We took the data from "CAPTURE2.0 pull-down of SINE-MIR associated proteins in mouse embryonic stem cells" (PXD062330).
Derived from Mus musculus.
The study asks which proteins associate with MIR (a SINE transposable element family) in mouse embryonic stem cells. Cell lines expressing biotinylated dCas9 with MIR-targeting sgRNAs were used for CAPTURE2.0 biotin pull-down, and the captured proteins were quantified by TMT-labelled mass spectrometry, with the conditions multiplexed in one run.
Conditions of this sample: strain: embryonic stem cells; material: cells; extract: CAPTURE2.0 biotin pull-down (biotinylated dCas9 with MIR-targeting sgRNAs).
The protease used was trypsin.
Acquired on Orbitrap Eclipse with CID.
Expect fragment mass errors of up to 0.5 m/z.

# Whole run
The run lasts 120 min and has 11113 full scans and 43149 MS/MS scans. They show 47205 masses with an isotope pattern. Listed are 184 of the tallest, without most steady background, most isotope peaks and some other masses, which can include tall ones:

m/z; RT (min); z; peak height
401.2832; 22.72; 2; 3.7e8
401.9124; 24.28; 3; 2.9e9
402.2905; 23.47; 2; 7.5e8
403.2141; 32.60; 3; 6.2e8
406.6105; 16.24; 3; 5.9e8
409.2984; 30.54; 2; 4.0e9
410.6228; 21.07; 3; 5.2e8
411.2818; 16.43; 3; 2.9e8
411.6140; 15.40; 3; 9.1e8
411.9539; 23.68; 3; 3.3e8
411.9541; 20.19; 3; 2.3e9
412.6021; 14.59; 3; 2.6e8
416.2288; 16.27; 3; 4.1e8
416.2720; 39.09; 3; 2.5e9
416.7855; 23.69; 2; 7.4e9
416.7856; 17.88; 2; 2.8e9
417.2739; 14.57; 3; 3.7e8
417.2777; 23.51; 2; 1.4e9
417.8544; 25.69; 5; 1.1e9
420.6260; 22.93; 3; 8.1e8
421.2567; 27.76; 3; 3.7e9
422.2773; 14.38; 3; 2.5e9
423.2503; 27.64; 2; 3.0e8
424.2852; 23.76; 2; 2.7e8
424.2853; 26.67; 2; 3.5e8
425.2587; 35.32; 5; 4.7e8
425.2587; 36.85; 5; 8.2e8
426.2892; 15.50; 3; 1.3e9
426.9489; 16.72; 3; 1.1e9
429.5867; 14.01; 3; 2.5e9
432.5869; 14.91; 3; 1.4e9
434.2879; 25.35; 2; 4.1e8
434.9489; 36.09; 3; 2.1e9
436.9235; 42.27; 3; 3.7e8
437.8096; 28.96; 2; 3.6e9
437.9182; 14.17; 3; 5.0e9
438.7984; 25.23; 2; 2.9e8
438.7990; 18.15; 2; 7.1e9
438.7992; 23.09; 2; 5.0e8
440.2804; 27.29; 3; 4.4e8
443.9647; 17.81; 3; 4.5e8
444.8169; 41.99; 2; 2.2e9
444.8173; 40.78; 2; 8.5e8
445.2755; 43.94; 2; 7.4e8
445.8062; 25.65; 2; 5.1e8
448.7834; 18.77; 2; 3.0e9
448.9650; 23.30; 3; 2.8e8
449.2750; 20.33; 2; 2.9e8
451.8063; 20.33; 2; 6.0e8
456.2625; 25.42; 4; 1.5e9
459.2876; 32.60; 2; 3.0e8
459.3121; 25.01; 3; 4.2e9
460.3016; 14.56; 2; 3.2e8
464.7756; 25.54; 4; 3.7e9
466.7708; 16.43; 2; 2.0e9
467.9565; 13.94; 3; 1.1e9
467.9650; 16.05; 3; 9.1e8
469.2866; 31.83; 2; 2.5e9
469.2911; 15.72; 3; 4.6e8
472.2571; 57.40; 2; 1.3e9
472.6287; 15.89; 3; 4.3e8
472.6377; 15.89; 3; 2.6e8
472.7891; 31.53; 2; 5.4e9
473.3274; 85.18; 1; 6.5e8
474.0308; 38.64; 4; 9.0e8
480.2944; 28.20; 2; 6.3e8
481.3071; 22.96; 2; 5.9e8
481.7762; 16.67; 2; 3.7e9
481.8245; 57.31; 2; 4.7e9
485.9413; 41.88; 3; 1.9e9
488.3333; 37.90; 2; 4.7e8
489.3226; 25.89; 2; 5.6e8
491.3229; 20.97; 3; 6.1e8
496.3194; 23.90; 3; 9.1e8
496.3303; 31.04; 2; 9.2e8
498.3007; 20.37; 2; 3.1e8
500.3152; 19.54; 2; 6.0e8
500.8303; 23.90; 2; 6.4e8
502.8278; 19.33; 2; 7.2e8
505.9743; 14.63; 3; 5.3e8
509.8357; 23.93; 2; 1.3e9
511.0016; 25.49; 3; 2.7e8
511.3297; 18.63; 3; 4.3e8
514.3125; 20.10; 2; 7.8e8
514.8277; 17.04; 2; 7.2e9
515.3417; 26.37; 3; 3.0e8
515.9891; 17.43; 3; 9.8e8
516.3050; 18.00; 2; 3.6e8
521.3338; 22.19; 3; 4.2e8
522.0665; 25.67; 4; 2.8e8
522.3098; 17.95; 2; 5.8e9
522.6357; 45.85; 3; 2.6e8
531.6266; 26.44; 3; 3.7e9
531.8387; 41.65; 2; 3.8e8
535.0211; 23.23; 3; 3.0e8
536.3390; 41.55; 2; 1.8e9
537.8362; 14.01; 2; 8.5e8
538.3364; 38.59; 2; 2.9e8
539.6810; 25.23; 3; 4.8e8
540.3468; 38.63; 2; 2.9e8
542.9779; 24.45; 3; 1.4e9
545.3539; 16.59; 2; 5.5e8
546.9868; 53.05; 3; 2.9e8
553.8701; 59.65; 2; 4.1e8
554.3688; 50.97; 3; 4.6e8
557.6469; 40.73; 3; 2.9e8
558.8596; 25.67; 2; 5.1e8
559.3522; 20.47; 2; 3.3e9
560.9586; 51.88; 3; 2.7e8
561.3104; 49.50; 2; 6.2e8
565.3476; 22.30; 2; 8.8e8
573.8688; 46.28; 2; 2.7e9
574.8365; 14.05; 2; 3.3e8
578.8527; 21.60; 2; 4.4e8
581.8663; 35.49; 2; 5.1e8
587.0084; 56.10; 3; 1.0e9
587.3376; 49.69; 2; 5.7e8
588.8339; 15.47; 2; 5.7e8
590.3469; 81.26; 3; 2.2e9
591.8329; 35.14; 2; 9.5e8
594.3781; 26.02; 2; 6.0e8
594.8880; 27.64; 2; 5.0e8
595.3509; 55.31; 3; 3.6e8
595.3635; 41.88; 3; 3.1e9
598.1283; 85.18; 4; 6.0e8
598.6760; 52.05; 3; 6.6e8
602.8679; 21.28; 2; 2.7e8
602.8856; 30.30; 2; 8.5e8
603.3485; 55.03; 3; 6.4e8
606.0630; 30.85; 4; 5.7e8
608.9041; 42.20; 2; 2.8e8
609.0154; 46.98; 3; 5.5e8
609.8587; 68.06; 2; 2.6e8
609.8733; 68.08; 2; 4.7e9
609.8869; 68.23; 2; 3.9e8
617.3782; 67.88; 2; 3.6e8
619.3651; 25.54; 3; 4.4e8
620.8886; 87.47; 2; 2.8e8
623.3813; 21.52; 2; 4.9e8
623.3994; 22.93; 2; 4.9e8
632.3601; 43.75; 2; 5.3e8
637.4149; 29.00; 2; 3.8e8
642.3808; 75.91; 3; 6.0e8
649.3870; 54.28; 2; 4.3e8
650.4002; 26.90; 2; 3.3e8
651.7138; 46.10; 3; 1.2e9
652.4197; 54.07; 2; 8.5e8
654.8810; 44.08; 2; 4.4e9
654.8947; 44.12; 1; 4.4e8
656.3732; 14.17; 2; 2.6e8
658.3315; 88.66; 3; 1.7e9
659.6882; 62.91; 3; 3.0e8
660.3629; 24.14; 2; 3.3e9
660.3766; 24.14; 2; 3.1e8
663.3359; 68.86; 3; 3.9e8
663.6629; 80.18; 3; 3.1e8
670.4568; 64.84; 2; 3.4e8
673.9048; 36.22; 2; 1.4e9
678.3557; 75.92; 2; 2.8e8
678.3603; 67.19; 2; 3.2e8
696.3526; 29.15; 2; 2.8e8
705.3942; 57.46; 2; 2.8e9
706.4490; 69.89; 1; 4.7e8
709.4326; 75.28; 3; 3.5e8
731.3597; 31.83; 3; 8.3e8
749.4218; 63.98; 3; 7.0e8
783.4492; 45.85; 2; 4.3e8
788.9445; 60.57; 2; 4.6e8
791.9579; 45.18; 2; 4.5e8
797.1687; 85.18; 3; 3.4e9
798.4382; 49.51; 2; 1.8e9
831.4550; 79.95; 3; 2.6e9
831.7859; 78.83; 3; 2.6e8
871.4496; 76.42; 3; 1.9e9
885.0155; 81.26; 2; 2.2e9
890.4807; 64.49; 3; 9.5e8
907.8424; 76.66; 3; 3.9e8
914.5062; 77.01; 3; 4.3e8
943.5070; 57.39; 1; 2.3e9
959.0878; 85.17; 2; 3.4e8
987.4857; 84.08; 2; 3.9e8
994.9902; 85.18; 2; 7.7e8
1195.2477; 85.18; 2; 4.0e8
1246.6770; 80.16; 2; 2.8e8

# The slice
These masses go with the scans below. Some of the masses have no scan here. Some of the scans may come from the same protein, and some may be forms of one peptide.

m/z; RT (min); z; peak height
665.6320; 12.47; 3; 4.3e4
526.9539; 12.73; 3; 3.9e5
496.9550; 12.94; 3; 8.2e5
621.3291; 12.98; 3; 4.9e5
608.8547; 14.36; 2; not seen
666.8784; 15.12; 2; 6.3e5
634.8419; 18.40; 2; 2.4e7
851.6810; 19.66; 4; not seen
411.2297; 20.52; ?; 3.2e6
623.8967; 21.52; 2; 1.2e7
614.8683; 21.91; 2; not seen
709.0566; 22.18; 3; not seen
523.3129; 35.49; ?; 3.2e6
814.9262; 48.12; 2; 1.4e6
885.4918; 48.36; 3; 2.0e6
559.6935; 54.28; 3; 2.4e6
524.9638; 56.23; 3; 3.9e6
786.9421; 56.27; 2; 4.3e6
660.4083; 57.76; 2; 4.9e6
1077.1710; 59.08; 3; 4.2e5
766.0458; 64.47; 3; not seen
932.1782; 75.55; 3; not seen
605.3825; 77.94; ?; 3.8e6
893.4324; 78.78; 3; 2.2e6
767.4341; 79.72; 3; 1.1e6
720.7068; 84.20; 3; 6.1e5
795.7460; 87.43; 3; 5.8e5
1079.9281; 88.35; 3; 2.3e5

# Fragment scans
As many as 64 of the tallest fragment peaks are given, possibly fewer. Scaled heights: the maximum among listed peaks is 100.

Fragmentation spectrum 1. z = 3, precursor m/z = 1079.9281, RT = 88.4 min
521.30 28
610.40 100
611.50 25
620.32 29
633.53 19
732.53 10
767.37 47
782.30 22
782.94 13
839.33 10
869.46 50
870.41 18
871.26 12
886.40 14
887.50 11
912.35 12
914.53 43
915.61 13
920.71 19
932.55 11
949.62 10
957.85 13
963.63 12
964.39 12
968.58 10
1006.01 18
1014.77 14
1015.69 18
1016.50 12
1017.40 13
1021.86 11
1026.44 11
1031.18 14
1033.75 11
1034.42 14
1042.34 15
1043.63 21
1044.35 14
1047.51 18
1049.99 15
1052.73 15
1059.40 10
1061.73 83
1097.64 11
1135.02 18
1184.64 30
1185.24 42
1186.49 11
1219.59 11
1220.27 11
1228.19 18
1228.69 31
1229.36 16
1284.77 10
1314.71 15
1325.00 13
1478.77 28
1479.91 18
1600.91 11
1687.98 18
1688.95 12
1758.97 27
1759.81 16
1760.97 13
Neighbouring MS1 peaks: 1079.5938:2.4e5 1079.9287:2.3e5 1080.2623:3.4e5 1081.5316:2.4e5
Fragment assignments: y6+ at 610.40; y8+ at 782.30; y9+ at 869.46; y10+ at 968.58; y16+ at 1478.77; b7+ at 1015.69; b10+ at 1284.77; b14+ at 1600.91; b15+ at 1687.98; b16+ at 1758.97; b19++ at 1014.77; b20++ at 1049.99; b22++ at 1135.02; b23++ at 1184.64; b24++ at 1228.19; b26++ at 1314.71; y6+ 13C at 611.50; y9+ 13C at 870.41; b7+ 13C at 1016.50; y16+ 13C at 1479.91; b15+ 13C at 1688.95; b16+ 13C at 1759.81
Putative IDs: {"[+229.1629]-LLLLFADPTASASASAPTAAAVVSGDPGPALR picked at isotope +1": "90%"}
Source protein: Lysine-specific demethylase 3B (Kdm3b, Q6ZPY7)

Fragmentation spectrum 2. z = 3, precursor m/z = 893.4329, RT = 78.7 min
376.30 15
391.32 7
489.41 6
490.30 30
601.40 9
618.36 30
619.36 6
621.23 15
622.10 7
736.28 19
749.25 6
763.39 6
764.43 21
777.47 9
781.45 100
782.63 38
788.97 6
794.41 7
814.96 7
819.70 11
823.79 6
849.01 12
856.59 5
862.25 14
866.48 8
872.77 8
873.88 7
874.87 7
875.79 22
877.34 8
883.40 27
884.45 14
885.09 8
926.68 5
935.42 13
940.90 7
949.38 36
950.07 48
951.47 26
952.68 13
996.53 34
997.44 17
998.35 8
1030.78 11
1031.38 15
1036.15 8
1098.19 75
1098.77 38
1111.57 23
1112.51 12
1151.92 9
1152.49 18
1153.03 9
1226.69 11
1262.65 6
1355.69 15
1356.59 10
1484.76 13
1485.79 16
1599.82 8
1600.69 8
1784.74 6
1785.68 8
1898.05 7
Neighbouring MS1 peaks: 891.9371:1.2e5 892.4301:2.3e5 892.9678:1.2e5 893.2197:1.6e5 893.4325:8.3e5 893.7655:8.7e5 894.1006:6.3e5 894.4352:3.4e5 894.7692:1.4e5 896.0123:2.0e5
Fragment assignments: y1+ at 376.30; y2+ at 490.30; y3+ at 618.36; y4+ at 781.45; y4++ at 391.32; y6+ at 951.47; b3+ at 621.23; b4+ at 736.28; b5+ at 883.40; b6+ at 996.53; b7+ at 1111.57; b8+ at 1226.69; b9+ at 1355.69; b10+ at 1484.76; b11+ at 1599.82; b13+ at 1784.74; b14+ at 1898.05; b14++ at 949.38; b15++ at 1031.38; b17++ at 1152.49; y3-NH3+ at 601.40; y4-H2O+ at 763.39; y4-NH3+ at 764.43; y3+ 13C at 619.36; b3+ 13C at 622.10; y4+ 13C at 782.63; b5+ 13C at 884.45; b6+ 13C at 997.44; b7+ 13C at 1112.51; b9+ 13C at 1356.59; b11+ 13C at 1600.69
Putative IDs: {"[+229.1629]-DYLDFLDDEEDQGIYQNK[+229.1629]": "99%"}
Source protein: DNA replication licensing factor MCM3 (Mcm3, P25206)

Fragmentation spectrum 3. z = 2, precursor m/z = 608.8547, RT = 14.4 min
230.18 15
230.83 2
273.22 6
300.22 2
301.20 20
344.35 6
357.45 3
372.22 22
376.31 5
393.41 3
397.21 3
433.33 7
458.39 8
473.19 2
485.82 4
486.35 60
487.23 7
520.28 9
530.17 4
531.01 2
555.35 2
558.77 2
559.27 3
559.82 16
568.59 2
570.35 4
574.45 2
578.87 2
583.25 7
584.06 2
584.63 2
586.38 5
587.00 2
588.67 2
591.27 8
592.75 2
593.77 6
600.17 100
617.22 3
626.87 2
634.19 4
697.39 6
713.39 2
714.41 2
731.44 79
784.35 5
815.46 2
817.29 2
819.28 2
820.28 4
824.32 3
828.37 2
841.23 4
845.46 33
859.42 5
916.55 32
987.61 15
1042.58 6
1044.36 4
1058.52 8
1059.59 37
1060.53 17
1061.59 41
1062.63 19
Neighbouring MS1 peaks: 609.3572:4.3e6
Fragment assignments: y1+ at 376.31; y2+ at 433.33; y3+ at 520.28; y5+ at 731.44; y6+ at 845.46; y7+ at 916.55; b1+ at 301.20; b2+ at 372.22; b3+ at 486.35; b4+ at 583.25; b5+ at 697.39; b6+ at 784.35; y5-H2O+ at 713.39; y5-NH3+ at 714.41; b7-NH3+ at 824.32; a1+ at 273.22; a2+ at 344.35; a3+ at 458.39; parent-H2O++ at 600.17; b3+ 13C at 487.23; b4+ 13C at 584.06
Putative IDs: {"[+229.1629]-AANPNSGK[+229.1629]": "99%"}
Source protein: Histone H1t (H1-6, Q07133)

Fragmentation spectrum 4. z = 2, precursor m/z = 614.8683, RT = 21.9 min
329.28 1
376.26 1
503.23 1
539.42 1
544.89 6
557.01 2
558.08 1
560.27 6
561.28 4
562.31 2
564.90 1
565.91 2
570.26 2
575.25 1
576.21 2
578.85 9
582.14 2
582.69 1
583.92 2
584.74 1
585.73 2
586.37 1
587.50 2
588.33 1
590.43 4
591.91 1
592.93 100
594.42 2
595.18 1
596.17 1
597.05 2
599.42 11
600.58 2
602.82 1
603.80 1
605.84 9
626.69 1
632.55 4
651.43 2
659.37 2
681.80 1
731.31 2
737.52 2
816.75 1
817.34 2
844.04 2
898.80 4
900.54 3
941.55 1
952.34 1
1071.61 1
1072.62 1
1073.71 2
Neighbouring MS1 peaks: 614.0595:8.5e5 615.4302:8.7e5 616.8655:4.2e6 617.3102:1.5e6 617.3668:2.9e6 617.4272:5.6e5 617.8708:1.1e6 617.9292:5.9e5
Fragment assignments: y7+ at 900.54; parent-H2O++ at 605.84
Putative IDs: {"[+229.1629]-VQNLVDRR": "85%"}
Source protein: tRNA N(3)-cytidine methyltransferase METTL2 (Mettl2, Q8BMK1)

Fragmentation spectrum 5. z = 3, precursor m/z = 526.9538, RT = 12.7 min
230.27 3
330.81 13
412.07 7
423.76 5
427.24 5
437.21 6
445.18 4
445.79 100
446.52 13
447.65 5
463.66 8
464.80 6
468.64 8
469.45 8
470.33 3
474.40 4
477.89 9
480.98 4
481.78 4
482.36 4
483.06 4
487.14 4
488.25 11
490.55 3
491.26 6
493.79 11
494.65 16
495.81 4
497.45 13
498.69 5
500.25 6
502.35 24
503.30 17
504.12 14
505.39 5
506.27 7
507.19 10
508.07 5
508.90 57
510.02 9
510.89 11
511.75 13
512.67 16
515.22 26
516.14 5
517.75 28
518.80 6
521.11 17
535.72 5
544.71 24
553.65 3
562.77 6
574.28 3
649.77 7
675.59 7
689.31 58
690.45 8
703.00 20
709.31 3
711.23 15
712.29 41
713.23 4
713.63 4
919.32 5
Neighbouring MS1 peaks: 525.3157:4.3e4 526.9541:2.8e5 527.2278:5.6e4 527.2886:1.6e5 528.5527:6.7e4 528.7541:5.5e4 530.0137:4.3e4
Fragment assignments: y3++ at 330.81; y5++ at 445.79; b2+ at 445.18; b3+ at 574.28; b4+ at 689.31; b6+ at 919.32; b8++ at 703.00; b2-H2O+ at 427.24; b7-H2O++ or y2-NH3+ at 515.22; parent-H2O+++ at 521.11; b4+ 13C at 690.45
Putative IDs: {"[+229.1629]-SQEDTEQK[+229.1629]R": "90%"}
Source protein: DNA replication licensing factor MCM3 (Mcm3, P25206)

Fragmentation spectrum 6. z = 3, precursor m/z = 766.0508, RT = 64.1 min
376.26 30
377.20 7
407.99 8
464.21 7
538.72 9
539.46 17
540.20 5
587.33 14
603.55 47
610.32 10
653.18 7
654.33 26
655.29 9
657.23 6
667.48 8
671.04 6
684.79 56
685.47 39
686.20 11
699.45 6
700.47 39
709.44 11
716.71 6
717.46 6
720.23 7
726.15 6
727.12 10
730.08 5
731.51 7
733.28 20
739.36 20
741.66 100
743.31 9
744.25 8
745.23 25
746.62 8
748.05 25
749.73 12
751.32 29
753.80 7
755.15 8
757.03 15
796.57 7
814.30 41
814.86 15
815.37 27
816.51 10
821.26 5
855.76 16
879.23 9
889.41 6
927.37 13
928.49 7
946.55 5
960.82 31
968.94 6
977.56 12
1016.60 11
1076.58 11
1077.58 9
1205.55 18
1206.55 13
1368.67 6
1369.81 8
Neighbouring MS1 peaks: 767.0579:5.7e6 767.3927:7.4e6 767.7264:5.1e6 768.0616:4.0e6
Fragment assignments: -
Putative IDs: unknown

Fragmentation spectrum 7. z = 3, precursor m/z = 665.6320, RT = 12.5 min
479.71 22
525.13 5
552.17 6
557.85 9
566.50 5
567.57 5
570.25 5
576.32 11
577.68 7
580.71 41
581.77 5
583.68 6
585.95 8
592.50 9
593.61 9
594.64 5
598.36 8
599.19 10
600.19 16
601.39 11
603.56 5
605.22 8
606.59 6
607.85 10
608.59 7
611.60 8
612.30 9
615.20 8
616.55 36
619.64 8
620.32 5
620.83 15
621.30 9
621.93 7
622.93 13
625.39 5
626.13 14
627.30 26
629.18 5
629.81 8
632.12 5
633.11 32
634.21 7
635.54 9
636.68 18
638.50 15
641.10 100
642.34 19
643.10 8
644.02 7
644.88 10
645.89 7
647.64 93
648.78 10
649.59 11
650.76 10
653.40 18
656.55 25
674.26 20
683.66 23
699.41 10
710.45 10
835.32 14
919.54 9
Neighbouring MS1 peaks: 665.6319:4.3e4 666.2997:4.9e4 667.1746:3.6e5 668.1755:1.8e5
Fragment assignments: -
Putative IDs: unidentified

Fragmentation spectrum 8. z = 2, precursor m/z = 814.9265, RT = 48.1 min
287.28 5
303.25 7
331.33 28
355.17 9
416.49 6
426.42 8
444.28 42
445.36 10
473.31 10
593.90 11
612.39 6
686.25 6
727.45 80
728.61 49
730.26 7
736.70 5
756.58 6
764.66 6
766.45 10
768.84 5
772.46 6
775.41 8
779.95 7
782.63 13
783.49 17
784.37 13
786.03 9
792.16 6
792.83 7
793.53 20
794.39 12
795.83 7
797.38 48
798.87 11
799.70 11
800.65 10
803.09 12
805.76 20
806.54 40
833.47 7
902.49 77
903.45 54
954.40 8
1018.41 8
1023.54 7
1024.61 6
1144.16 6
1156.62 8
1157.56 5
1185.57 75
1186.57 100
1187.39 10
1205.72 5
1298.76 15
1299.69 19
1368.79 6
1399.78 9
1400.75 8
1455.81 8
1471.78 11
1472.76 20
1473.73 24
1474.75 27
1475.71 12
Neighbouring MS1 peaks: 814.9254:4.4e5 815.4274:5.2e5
Fragment assignments: y7+ at 902.49; y10+ at 1185.57; y11+ at 1298.76; b1+ at 331.33; b2+ at 444.28; b4+ at 612.39; b5+ at 727.45; b7+ at 954.40; b2-H2O+ at 426.42; b8-H2O+ at 1023.54; b9-H2O+ at 1186.57; a1+ at 303.25; a2+ at 416.49; parent-H2O++ at 805.76; b2+ 13C at 445.36; b5+ 13C at 728.61; y7+ 13C at 903.45; b9-H2O+ 13C at 1187.39
Putative IDs: {"[+229.1629]-TLPADVQSYYSR": "99%"}
Source protein: SR-related CTD-associated factor 11 (Scaf11, E9PZM7)

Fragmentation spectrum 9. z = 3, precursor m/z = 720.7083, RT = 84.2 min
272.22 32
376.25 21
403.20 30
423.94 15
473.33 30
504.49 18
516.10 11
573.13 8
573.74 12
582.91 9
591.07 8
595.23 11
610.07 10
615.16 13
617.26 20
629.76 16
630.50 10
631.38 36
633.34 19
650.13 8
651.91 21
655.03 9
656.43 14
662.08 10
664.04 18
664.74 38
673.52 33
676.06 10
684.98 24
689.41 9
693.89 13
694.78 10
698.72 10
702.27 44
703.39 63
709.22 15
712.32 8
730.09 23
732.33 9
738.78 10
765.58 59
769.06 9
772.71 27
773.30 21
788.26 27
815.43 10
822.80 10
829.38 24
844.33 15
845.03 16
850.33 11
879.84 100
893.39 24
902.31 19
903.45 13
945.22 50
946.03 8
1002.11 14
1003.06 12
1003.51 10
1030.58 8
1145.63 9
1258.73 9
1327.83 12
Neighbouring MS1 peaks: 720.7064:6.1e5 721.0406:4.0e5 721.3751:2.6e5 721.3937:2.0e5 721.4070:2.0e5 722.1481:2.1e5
Fragment assignments: y2+ at 272.22; y3+ at 403.20; y5+ at 631.38; y6+ at 702.27; y7+ at 815.43; y8+ at 902.31; y11++ at 630.50; y15++ at 845.03; b7+ at 1030.58; b8+ at 1145.63; b8++ at 573.74; b9+ at 1258.73; b9++ at 629.76; b10++ at 673.52; b11++ at 730.09; b12++ at 765.58; b13++ at 822.80; b14++ at 879.84; b15++ at 945.22; b4-H2O+ at 656.43; y8+ 13C at 903.45
Putative IDs: {"[+229.1629]-IEDSINEDLSLADLMPR": "99%"}
Source protein: Exosome RNA helicase MTR4 (Mtrex, Q9CZU3)

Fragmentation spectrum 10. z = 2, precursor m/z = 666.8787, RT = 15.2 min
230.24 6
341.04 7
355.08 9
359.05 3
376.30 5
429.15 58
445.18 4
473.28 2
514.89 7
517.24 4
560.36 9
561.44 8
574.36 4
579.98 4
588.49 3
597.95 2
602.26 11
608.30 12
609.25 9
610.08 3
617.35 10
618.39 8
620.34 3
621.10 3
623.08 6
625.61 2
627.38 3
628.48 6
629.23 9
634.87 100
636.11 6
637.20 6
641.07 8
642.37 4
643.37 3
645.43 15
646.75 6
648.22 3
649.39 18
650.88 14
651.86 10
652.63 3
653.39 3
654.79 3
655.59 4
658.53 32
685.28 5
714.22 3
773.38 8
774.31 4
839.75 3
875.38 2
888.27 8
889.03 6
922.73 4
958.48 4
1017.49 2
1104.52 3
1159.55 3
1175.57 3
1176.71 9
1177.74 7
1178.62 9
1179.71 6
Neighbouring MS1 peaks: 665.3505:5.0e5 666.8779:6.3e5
Fragment assignments: y1+ at 376.30; y3+ at 560.36; y6++ at 473.28; b3+ at 517.24; b4+ at 645.43; b5+ at 773.38; b4-H2O+ at 627.38; a4+ at 617.35; b5+ 13C at 774.31
Putative IDs: {"[+229.1629]-SAEQQPSK[+229.1629]": "90%"}
Source protein: SR-related CTD-associated factor 11 (Scaf11, E9PZM7)

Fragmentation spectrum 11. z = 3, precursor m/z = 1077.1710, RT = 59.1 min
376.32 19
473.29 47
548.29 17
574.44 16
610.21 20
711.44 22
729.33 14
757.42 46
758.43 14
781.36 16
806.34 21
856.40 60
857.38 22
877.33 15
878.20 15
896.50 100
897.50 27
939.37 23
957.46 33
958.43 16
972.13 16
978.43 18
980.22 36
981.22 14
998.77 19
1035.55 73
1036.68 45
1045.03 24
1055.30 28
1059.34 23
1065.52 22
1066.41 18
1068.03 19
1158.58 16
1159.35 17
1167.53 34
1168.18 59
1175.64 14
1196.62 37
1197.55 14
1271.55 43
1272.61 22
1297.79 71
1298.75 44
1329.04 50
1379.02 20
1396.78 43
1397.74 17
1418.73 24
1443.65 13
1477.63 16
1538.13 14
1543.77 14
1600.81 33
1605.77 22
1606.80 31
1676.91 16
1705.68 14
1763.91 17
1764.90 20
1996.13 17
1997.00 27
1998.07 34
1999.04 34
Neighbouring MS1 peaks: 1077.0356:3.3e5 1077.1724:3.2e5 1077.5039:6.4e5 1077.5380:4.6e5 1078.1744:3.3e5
Fragment assignments: y1+ at 376.32; y2+ at 473.29; y3+ at 574.44; y4+ at 711.44; y7+ at 1035.55; y15++ at 980.22; y18++ at 1167.53; y23++ at 1443.65; b5+ at 781.36; b6+ at 896.50; b9+ at 1271.55; b13+ at 1705.68; b21++ at 1329.04; b22++ at 1379.02; y18-H2O++ at 1158.58; y20-H2O++ at 1297.79; a11+ at 1477.63; b10+ or b23-H2O++ at 1418.73; b6+ 13C at 897.50; y7+ 13C at 1036.68; b9+ 13C at 1272.61
Putative IDs: {"[+229.1629]-DGESYDPYDFSEAETQMPQVHTPK[+229.1629]": "90%"}
Source protein: DNA replication licensing factor MCM3 (Mcm3, P25206)

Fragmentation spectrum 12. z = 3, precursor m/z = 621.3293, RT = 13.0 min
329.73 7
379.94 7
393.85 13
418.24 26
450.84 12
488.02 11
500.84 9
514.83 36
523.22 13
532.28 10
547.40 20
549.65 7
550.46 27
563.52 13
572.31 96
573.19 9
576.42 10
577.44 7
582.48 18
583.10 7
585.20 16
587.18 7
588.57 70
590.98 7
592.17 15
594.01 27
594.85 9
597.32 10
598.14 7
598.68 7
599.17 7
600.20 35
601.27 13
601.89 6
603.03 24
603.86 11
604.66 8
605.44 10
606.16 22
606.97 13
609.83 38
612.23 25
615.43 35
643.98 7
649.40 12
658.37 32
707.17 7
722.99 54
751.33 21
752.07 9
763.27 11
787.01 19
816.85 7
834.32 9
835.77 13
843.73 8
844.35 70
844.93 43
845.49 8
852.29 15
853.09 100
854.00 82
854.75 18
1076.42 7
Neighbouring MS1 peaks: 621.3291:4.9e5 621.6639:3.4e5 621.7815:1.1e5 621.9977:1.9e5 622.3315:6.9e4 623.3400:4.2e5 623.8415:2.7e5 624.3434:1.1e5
Fragment assignments: y4+ at 418.24; y5+ at 547.40; y7+ at 763.27; y8+ at 834.32; y11+ at 1076.42; y12++ at 603.03; b3++ at 393.85; b4+ at 843.73; b5++ at 450.84; b6++ at 514.83; b7++ at 550.46; b10++ at 722.99; b12++ at 787.01; b13++ at 844.35; b9-H2O++ at 649.40; b8++ or y12-H2O++ at 594.01; b9++ or b2+ at 658.37; parent-H2O+++ at 615.43
Putative IDs: {"[+229.1629]-K[+229.1629]AQGGQASEEGADR": "99%"}
Source protein: Cell growth-regulating nucleolar protein (Lyar, Q08288)

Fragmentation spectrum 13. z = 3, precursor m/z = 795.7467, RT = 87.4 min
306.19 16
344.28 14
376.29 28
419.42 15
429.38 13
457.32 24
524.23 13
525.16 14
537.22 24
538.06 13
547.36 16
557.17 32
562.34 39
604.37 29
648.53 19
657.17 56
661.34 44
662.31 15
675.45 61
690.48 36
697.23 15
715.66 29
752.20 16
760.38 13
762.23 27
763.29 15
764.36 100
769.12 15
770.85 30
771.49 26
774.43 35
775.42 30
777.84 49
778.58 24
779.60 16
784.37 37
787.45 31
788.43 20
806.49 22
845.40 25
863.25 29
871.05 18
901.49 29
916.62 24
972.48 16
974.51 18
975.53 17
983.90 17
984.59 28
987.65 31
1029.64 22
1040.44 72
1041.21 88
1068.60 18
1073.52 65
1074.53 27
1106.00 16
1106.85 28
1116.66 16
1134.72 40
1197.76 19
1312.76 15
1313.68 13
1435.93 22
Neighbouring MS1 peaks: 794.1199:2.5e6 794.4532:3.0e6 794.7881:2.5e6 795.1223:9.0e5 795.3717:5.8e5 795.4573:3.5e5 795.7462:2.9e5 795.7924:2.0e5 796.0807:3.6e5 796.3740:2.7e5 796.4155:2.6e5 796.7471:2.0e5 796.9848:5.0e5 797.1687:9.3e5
Fragment assignments: y2+ at 306.19; y3+ at 419.42; y4+ at 547.36; y5+ at 661.34; y6+ at 774.43; y7+ at 845.40; y8+ at 974.51; y11+ at 1312.76; y11++ at 657.17; b6+ at 972.48; b7+ at 1073.52; b11++ at 770.85; b12++ at 806.49; b13++ at 863.25; b15++ at 983.90; b16++ at 1040.44; b17++ at 1106.00; y5+ 13C at 662.31; b7+ 13C at 1074.53; y11+ 13C at 1313.68
Putative IDs: {"[+229.1629]-QEEVEQTPLQEALNQLMR": "99%"}
Source protein: Bromodomain-containing protein 7 (Brd7, O88665)

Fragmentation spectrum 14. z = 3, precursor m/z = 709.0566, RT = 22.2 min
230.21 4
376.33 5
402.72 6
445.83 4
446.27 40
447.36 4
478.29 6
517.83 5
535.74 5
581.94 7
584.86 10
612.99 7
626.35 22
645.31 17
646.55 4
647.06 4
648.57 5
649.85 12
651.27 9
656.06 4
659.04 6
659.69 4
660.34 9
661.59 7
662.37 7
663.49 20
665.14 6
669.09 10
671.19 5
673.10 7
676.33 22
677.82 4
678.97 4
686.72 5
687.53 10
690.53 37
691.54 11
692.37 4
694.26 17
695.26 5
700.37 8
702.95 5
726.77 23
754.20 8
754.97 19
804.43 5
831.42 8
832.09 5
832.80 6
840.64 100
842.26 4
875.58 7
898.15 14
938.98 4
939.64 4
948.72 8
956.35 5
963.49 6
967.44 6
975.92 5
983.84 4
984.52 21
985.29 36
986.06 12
Fragment assignments: y1+ at 376.33; y3+ at 804.43; y6++ at 581.94; y11++ at 840.64; y12++ at 898.15; b2+ at 446.27; b7+ at 963.49; b12++ at 875.58; y11-H2O++ at 831.42; b2+ 13C at 447.36
Putative IDs: {"[+229.1629]-TN[+0.9840]GTTEEQTEAK[+229.1629]K[+229.1629]": "95%"}
Source protein: Cell growth-regulating nucleolar protein (Lyar, Q08288)

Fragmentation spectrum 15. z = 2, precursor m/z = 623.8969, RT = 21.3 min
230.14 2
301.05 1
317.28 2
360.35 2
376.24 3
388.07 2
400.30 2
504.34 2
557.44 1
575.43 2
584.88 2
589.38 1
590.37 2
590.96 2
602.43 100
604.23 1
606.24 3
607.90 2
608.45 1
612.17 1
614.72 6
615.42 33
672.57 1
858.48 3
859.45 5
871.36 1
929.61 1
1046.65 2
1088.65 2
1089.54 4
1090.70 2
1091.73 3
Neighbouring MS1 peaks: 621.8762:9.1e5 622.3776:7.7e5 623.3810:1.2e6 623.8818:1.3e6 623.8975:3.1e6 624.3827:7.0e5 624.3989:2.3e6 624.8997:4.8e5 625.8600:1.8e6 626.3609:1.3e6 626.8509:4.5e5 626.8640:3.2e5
Fragment assignments: y1+ at 376.24; y5+ at 859.45; b2+ at 388.07; parent-H2O++ at 614.72
Putative IDs: {"[+229.1629]-ASLDRVK[+229.1629]": "70%", "[+229.1629]-SAILQEK[+229.1629]": "5%"}
More than one peptide fits the precursor and some of the fragments.
Source protein: Rab-like protein 3 (Rabl3, Q9D4V7), if the peptide is right

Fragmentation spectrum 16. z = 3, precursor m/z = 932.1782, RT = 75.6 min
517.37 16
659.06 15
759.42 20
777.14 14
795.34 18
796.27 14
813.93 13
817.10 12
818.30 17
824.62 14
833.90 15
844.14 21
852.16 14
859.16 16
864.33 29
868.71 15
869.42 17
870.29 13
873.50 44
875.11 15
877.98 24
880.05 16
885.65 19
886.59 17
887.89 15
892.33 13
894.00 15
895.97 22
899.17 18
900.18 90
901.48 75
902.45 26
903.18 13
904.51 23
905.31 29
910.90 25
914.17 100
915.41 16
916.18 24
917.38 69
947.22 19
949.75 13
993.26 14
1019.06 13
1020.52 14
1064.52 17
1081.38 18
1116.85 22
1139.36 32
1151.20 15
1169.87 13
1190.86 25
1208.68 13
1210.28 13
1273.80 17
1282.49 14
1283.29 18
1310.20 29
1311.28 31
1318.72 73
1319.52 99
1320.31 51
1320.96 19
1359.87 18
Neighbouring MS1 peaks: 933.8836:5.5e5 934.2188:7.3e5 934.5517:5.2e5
Fragment assignments: y9+ at 901.48; y11+ at 1359.87; y14++ at 859.16; y15++ at 887.89; b5+ at 759.42; b6+ at 873.50; b7+ at 1020.52; b9+ at 1208.68; b13++ at 947.22; b21++ at 1310.20; y5+ or b3+ at 517.37; y19++ or b17++ at 1139.36; y9+ 13C at 902.45
Putative IDs: {"[+229.1629]-TGEEINFGMLITK[+229.1629]PASEGATLR picked at isotope +1": "85%"}
Source protein: Double-strand break repair protein MRE11 (Mre11, Q61216)

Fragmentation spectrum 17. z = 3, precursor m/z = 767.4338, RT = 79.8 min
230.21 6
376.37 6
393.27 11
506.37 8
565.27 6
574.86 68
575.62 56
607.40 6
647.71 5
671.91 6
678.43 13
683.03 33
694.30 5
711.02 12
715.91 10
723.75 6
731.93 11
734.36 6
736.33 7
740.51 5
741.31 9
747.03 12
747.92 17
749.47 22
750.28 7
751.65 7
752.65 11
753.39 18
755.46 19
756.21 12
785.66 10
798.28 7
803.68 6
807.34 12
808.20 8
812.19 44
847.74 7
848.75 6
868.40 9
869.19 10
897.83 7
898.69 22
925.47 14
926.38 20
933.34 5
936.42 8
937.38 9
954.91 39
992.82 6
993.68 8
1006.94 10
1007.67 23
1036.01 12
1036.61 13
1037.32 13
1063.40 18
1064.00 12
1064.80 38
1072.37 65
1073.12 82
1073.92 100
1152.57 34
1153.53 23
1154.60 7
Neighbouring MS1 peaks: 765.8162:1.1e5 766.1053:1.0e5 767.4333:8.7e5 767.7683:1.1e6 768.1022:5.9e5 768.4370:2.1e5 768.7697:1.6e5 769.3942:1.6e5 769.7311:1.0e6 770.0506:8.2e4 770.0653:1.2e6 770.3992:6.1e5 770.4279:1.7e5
Fragment assignments: y4+ at 565.27; y7++ at 574.86; y9++ at 683.03; y10++ at 747.92; y12++ at 847.74; y14++ at 954.91; b1+ at 393.27; b2+ at 506.37; b3+ at 607.40; b5+ at 807.34; b6+ at 936.42; b8+ at 1152.57; b9++ at 755.46; b11++ at 868.40; b12++ at 925.47; b13++ at 1006.94; b14++ at 1064.00; y5+ or b4+ at 678.43; y11++ or b10++ at 812.19; b5+ 13C at 808.20; b8+ 13C at 1153.53
Putative IDs: {"[+229.1629]-YLTAEETDK[+229.1629]IINYLR": "99%"}
Source protein: Nuclear receptor coactivator 5 (Ncoa5, Q91W39)

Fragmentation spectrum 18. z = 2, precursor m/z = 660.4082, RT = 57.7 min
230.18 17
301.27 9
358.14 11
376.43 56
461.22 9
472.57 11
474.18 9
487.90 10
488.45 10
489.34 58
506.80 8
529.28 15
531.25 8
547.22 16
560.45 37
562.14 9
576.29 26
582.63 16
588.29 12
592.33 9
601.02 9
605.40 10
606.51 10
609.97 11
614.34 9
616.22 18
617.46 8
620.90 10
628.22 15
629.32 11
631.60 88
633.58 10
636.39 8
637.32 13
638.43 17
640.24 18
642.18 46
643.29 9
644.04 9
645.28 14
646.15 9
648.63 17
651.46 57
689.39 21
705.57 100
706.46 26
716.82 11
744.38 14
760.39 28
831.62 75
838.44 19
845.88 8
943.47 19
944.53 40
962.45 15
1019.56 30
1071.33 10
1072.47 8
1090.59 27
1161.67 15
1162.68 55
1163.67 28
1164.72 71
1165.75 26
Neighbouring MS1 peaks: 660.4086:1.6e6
Fragment assignments: y1+ at 376.43; y3+ at 560.45; y4+ at 631.60; y6+ at 831.62; y8+ at 1019.56; b1+ at 301.27; b2+ at 358.14; b4+ at 576.29; b5+ at 689.39; b6+ at 760.39; b8+ at 944.53; a3+ at 461.22; y2+ or b3+ at 489.34; parent-H2O++ at 651.46
Putative IDs: {"[+229.1629]-AGMSLAALK[+229.1629]": "99%"}
Source protein: Histone H1t (H1-6, Q07133)

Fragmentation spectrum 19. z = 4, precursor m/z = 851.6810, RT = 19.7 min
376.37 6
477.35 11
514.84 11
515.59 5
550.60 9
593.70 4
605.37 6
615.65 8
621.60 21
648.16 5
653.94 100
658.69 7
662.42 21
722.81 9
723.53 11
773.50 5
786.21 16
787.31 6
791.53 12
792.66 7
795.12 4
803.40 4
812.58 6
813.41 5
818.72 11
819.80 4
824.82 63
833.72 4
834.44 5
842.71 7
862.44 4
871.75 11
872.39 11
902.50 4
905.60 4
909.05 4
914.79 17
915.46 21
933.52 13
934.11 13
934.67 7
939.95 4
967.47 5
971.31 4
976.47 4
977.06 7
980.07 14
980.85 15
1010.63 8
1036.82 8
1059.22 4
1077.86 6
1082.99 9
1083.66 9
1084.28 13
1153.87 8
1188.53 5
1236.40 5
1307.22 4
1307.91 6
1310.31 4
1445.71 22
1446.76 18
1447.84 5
Against scan 12, this peptide measures about 1541.73 Da heavier. Shared peaks include that scan's b6++, b7++ and b10++.
Fragment assignments: y1+ at 376.37; y2+ at 477.35; y3+ at 605.37; y4+ at 662.42; y5+ at 791.53; y6+ at 862.44; y7+ at 933.52; y13+ at 1445.71; y18++ at 980.85; y22++ at 1188.53; b6++ at 514.84; b7++ at 550.60; b10++ at 722.81; b15++ at 980.07; b20+++ at 786.21; b21+++ at 824.82; b23++ at 1307.22; b23+++ at 871.75; b24+++ at 914.79; y5-H2O+ at 773.50; b6-H2O+ at 1010.63; b15+++ or y18+++ at 653.94; y5+ 13C at 792.66; y13+ 13C at 1446.76
Putative IDs: {"[+229.1629]-K[+229.1629]AQGGQASEEGADRN[+0.9840]GGPGEDAAEGQTK[+229.1629]": "65%", "[+229.1629]-K[+229.1629]AQGGQASEEGADRNGGPGEDAAEGQTK[+229.1629] picked at isotope +1": "30%"}
Deamidation and a 13C precursor both add about 1 Da.
Source protein: Cell growth-regulating nucleolar protein (Lyar, Q08288)

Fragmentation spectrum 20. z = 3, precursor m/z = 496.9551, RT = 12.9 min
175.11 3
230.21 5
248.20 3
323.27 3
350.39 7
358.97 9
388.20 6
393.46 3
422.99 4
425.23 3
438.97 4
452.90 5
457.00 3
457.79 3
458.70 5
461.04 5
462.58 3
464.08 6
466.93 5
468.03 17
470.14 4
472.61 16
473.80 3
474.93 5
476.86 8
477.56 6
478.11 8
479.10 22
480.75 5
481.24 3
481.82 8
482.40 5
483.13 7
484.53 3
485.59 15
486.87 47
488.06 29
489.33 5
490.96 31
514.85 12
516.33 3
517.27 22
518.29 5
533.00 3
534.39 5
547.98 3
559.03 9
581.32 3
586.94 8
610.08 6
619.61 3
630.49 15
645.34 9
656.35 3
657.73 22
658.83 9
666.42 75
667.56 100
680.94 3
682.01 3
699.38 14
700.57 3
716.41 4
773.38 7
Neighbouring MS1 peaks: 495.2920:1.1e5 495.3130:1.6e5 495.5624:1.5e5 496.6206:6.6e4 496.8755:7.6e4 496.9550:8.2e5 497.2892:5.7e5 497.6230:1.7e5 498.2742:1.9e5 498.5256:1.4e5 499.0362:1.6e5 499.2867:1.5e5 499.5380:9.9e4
Relative to scan 10, the neutral mass is about 156.10 Da heavier. Recurring here: scan 10's b3+, b4+ and b5+. Shifted by that mass: that scan's y3+ to 716.41 (y4+ here).
Fragment assignments: y1+ at 175.11; y4+ at 716.41; y4++ at 358.97; y6++ at 486.87; y8++ at 586.94; b2+ at 388.20; b3+ at 517.27; b4+ at 645.34; b5+ at 773.38; b7++ at 479.10; b8++ at 657.73; y4-NH3+ at 699.38; a3+ at 489.33; parent-H2O+++ at 490.96; b3+ 13C at 518.29; y4-NH3+ 13C at 700.57
Putative IDs: {"[+229.1629]-SAEQQPSK[+229.1629]R": "99%"}
Source protein: SR-related CTD-associated factor 11 (Scaf11, E9PZM7)

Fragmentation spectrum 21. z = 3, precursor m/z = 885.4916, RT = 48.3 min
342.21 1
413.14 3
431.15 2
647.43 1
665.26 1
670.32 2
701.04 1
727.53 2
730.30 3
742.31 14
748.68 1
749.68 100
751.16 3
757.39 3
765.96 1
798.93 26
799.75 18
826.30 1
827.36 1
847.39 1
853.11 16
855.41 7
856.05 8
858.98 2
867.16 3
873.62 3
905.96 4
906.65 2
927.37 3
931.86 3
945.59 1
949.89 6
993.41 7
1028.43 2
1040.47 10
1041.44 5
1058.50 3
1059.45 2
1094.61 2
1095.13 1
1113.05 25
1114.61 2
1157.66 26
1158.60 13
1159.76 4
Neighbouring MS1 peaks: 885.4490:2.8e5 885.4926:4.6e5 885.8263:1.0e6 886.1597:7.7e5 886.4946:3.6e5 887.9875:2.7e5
Fragment assignments: y10++ at 749.68; y11++ at 798.93; y13++ at 905.96; y14++ at 949.89; y15++ at 993.41; y18++ at 1113.05; y18+++ at 742.31; b4+ at 431.15; b7+ at 670.32; b8+ at 757.39; b11+ at 1058.50; b12+ at 1157.66; b4-H2O+ at 413.14; b10-H2O+ at 927.37; b11-H2O+ at 1040.47; b11-H2O+ 13C at 1041.44; b11+ 13C at 1059.45; b12+ 13C at 1158.60
Putative IDs: {"[+42.0106]-SETAPAASSTLVPAPVEK[+229.1629]PSSK[+229.1629]": "99%"}
Source protein: Histone H1t (H1-6, Q07133)

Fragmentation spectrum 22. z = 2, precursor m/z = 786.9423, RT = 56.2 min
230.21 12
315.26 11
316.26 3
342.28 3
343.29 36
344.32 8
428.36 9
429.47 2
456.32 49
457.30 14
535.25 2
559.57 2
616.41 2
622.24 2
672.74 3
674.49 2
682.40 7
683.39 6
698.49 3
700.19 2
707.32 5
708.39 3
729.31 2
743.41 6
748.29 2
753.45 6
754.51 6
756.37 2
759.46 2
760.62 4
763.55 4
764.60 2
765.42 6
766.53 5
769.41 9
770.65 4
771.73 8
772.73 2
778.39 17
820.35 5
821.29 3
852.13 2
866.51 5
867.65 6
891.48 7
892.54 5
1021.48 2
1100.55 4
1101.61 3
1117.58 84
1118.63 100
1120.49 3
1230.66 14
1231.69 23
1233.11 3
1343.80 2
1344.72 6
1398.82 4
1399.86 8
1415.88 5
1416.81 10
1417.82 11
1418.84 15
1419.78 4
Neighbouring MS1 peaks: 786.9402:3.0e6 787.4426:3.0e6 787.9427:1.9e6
Fragment assignments: y6+ at 707.32; y7+ at 820.35; y8+ at 891.48; y10+ at 1117.58; y11+ at 1230.66; b1+ at 343.29; b2+ at 456.32; b4+ at 682.40; b5+ at 753.45; b6+ at 866.51; b11+ at 1398.82; y10-NH3+ at 1100.55; a1+ at 315.26; a2+ at 428.36; b2+ 13C at 457.30; y7+ 13C at 821.29; y8+ 13C at 892.54; y10-NH3+ 13C at 1101.61
Putative IDs: {"[+229.1629]-LIPEALSTSQER": "99%"}
Source protein: Histone H1t (H1-6, Q07133)

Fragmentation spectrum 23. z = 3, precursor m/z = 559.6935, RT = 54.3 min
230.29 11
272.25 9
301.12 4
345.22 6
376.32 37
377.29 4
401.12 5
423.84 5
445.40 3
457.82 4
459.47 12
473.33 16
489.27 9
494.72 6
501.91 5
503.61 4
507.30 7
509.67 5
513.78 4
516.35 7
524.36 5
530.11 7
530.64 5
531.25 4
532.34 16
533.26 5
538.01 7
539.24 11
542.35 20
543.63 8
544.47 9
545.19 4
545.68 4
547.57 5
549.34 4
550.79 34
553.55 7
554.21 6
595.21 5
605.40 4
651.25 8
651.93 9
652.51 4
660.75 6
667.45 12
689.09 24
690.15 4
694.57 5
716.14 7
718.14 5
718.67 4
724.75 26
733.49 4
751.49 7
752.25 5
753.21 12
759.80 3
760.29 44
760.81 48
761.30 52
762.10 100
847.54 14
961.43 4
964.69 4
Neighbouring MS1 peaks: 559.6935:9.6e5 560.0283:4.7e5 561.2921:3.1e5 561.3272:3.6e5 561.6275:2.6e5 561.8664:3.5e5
Against scan 18, the neutral mass is about 357.26 Da heavier. The peaks in common include scan 18's b1+, b6+ and y1+.
Fragment assignments: y1+ at 376.32; y2+ at 733.49; y4++ at 459.47; y9++ at 689.09; b1+ at 301.12; b3+ at 489.27; b6+ at 760.29; y1+ 13C at 377.29
Putative IDs: {"[+229.1629]-AGMSLAALK[+229.1629]K[+229.1629]": "99%"}
Source protein: Histone H1t (H1-6, Q07133)

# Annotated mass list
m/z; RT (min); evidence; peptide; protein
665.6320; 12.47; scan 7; not assigned; -
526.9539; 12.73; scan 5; [+229.1629]-SQEDTEQK[+229.1629]R; Mcm3
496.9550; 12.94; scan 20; [+229.1629]-SAEQQPSK[+229.1629]R; Scaf11
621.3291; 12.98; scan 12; [+229.1629]-K[+229.1629]AQGGQASEEGADR; Lyar
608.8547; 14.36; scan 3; [+229.1629]-AANPNSGK[+229.1629]; H1-6
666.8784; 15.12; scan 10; [+229.1629]-SAEQQPSK[+229.1629]; Scaf11
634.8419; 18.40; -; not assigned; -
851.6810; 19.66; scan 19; [+229.1629]-K[+229.1629]AQGGQASEEGADRN[+0.9840]GGPGEDAAEGQTK[+229.1629] (uncertain); Lyar
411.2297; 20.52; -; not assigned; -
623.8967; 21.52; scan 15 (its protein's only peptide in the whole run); [+229.1629]-ASLDRVK[+229.1629] (uncertain); Rabl3, if the peptide is right (rests on one peptide)
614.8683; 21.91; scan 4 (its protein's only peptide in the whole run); [+229.1629]-VQNLVDRR; Mettl2 (rests on one peptide)
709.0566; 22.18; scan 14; [+229.1629]-TN[+0.9840]GTTEEQTEAK[+229.1629]K[+229.1629]; Lyar
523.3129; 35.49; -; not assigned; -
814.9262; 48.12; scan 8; [+229.1629]-TLPADVQSYYSR; Scaf11
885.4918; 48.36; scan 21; [+42.0106]-SETAPAASSTLVPAPVEK[+229.1629]PSSK[+229.1629]; H1-6
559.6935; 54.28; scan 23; [+229.1629]-AGMSLAALK[+229.1629]K[+229.1629]; H1-6
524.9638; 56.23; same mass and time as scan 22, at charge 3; [+229.1629]-LIPEALSTSQER; H1-6
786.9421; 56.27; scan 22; [+229.1629]-LIPEALSTSQER; H1-6
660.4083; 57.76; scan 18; [+229.1629]-AGMSLAALK[+229.1629]; H1-6
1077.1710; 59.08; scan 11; [+229.1629]-DGESYDPYDFSEAETQMPQVHTPK[+229.1629]; Mcm3
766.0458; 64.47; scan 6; not assigned; -
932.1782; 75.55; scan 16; [+229.1629]-TGEEINFGMLITK[+229.1629]PASEGATLR picked at isotope +1; Mre11
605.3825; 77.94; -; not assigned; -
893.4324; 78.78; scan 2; [+229.1629]-DYLDFLDDEEDQGIYQNK[+229.1629]; Mcm3
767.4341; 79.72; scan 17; [+229.1629]-YLTAEETDK[+229.1629]IINYLR; Ncoa5
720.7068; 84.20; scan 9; [+229.1629]-IEDSINEDLSLADLMPR; Mtrex
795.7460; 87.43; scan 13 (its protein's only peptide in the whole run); [+229.1629]-QEEVEQTPLQEALNQLMR; Brd7 (rests on one peptide)
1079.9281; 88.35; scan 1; [+229.1629]-LLLLFADPTASASASAPTAAAVVSGDPGPALR picked at isotope +1; Kdm3b

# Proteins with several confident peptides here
- Scans 2, 5 and 11: 3 peptides of DNA replication licensing factor MCM3 (Mcm3, P25206). These scans cover residues 18-35, 681-689 and 698-721 of its 812 residues.
- Scans 3, 18, 21, 22 and 23: 5 peptides of Histone H1t (H1-6, Q07133). These scans cover residues 2-23, 45-66 and 184-191 of its 208 residues.
- Scans 8, 10 and 20: 3 peptides of SR-related CTD-associated factor 11 (Scaf11, E9PZM7). These scans cover residues 1134-1142 and 1170-1181 of its 1456 residues.
- Scans 12, 14 and 19: 3 peptides of Cell growth-regulating nucleolar protein (Lyar, Q08288). These scans cover residues 171-183 and 246-273 of its 388 residues.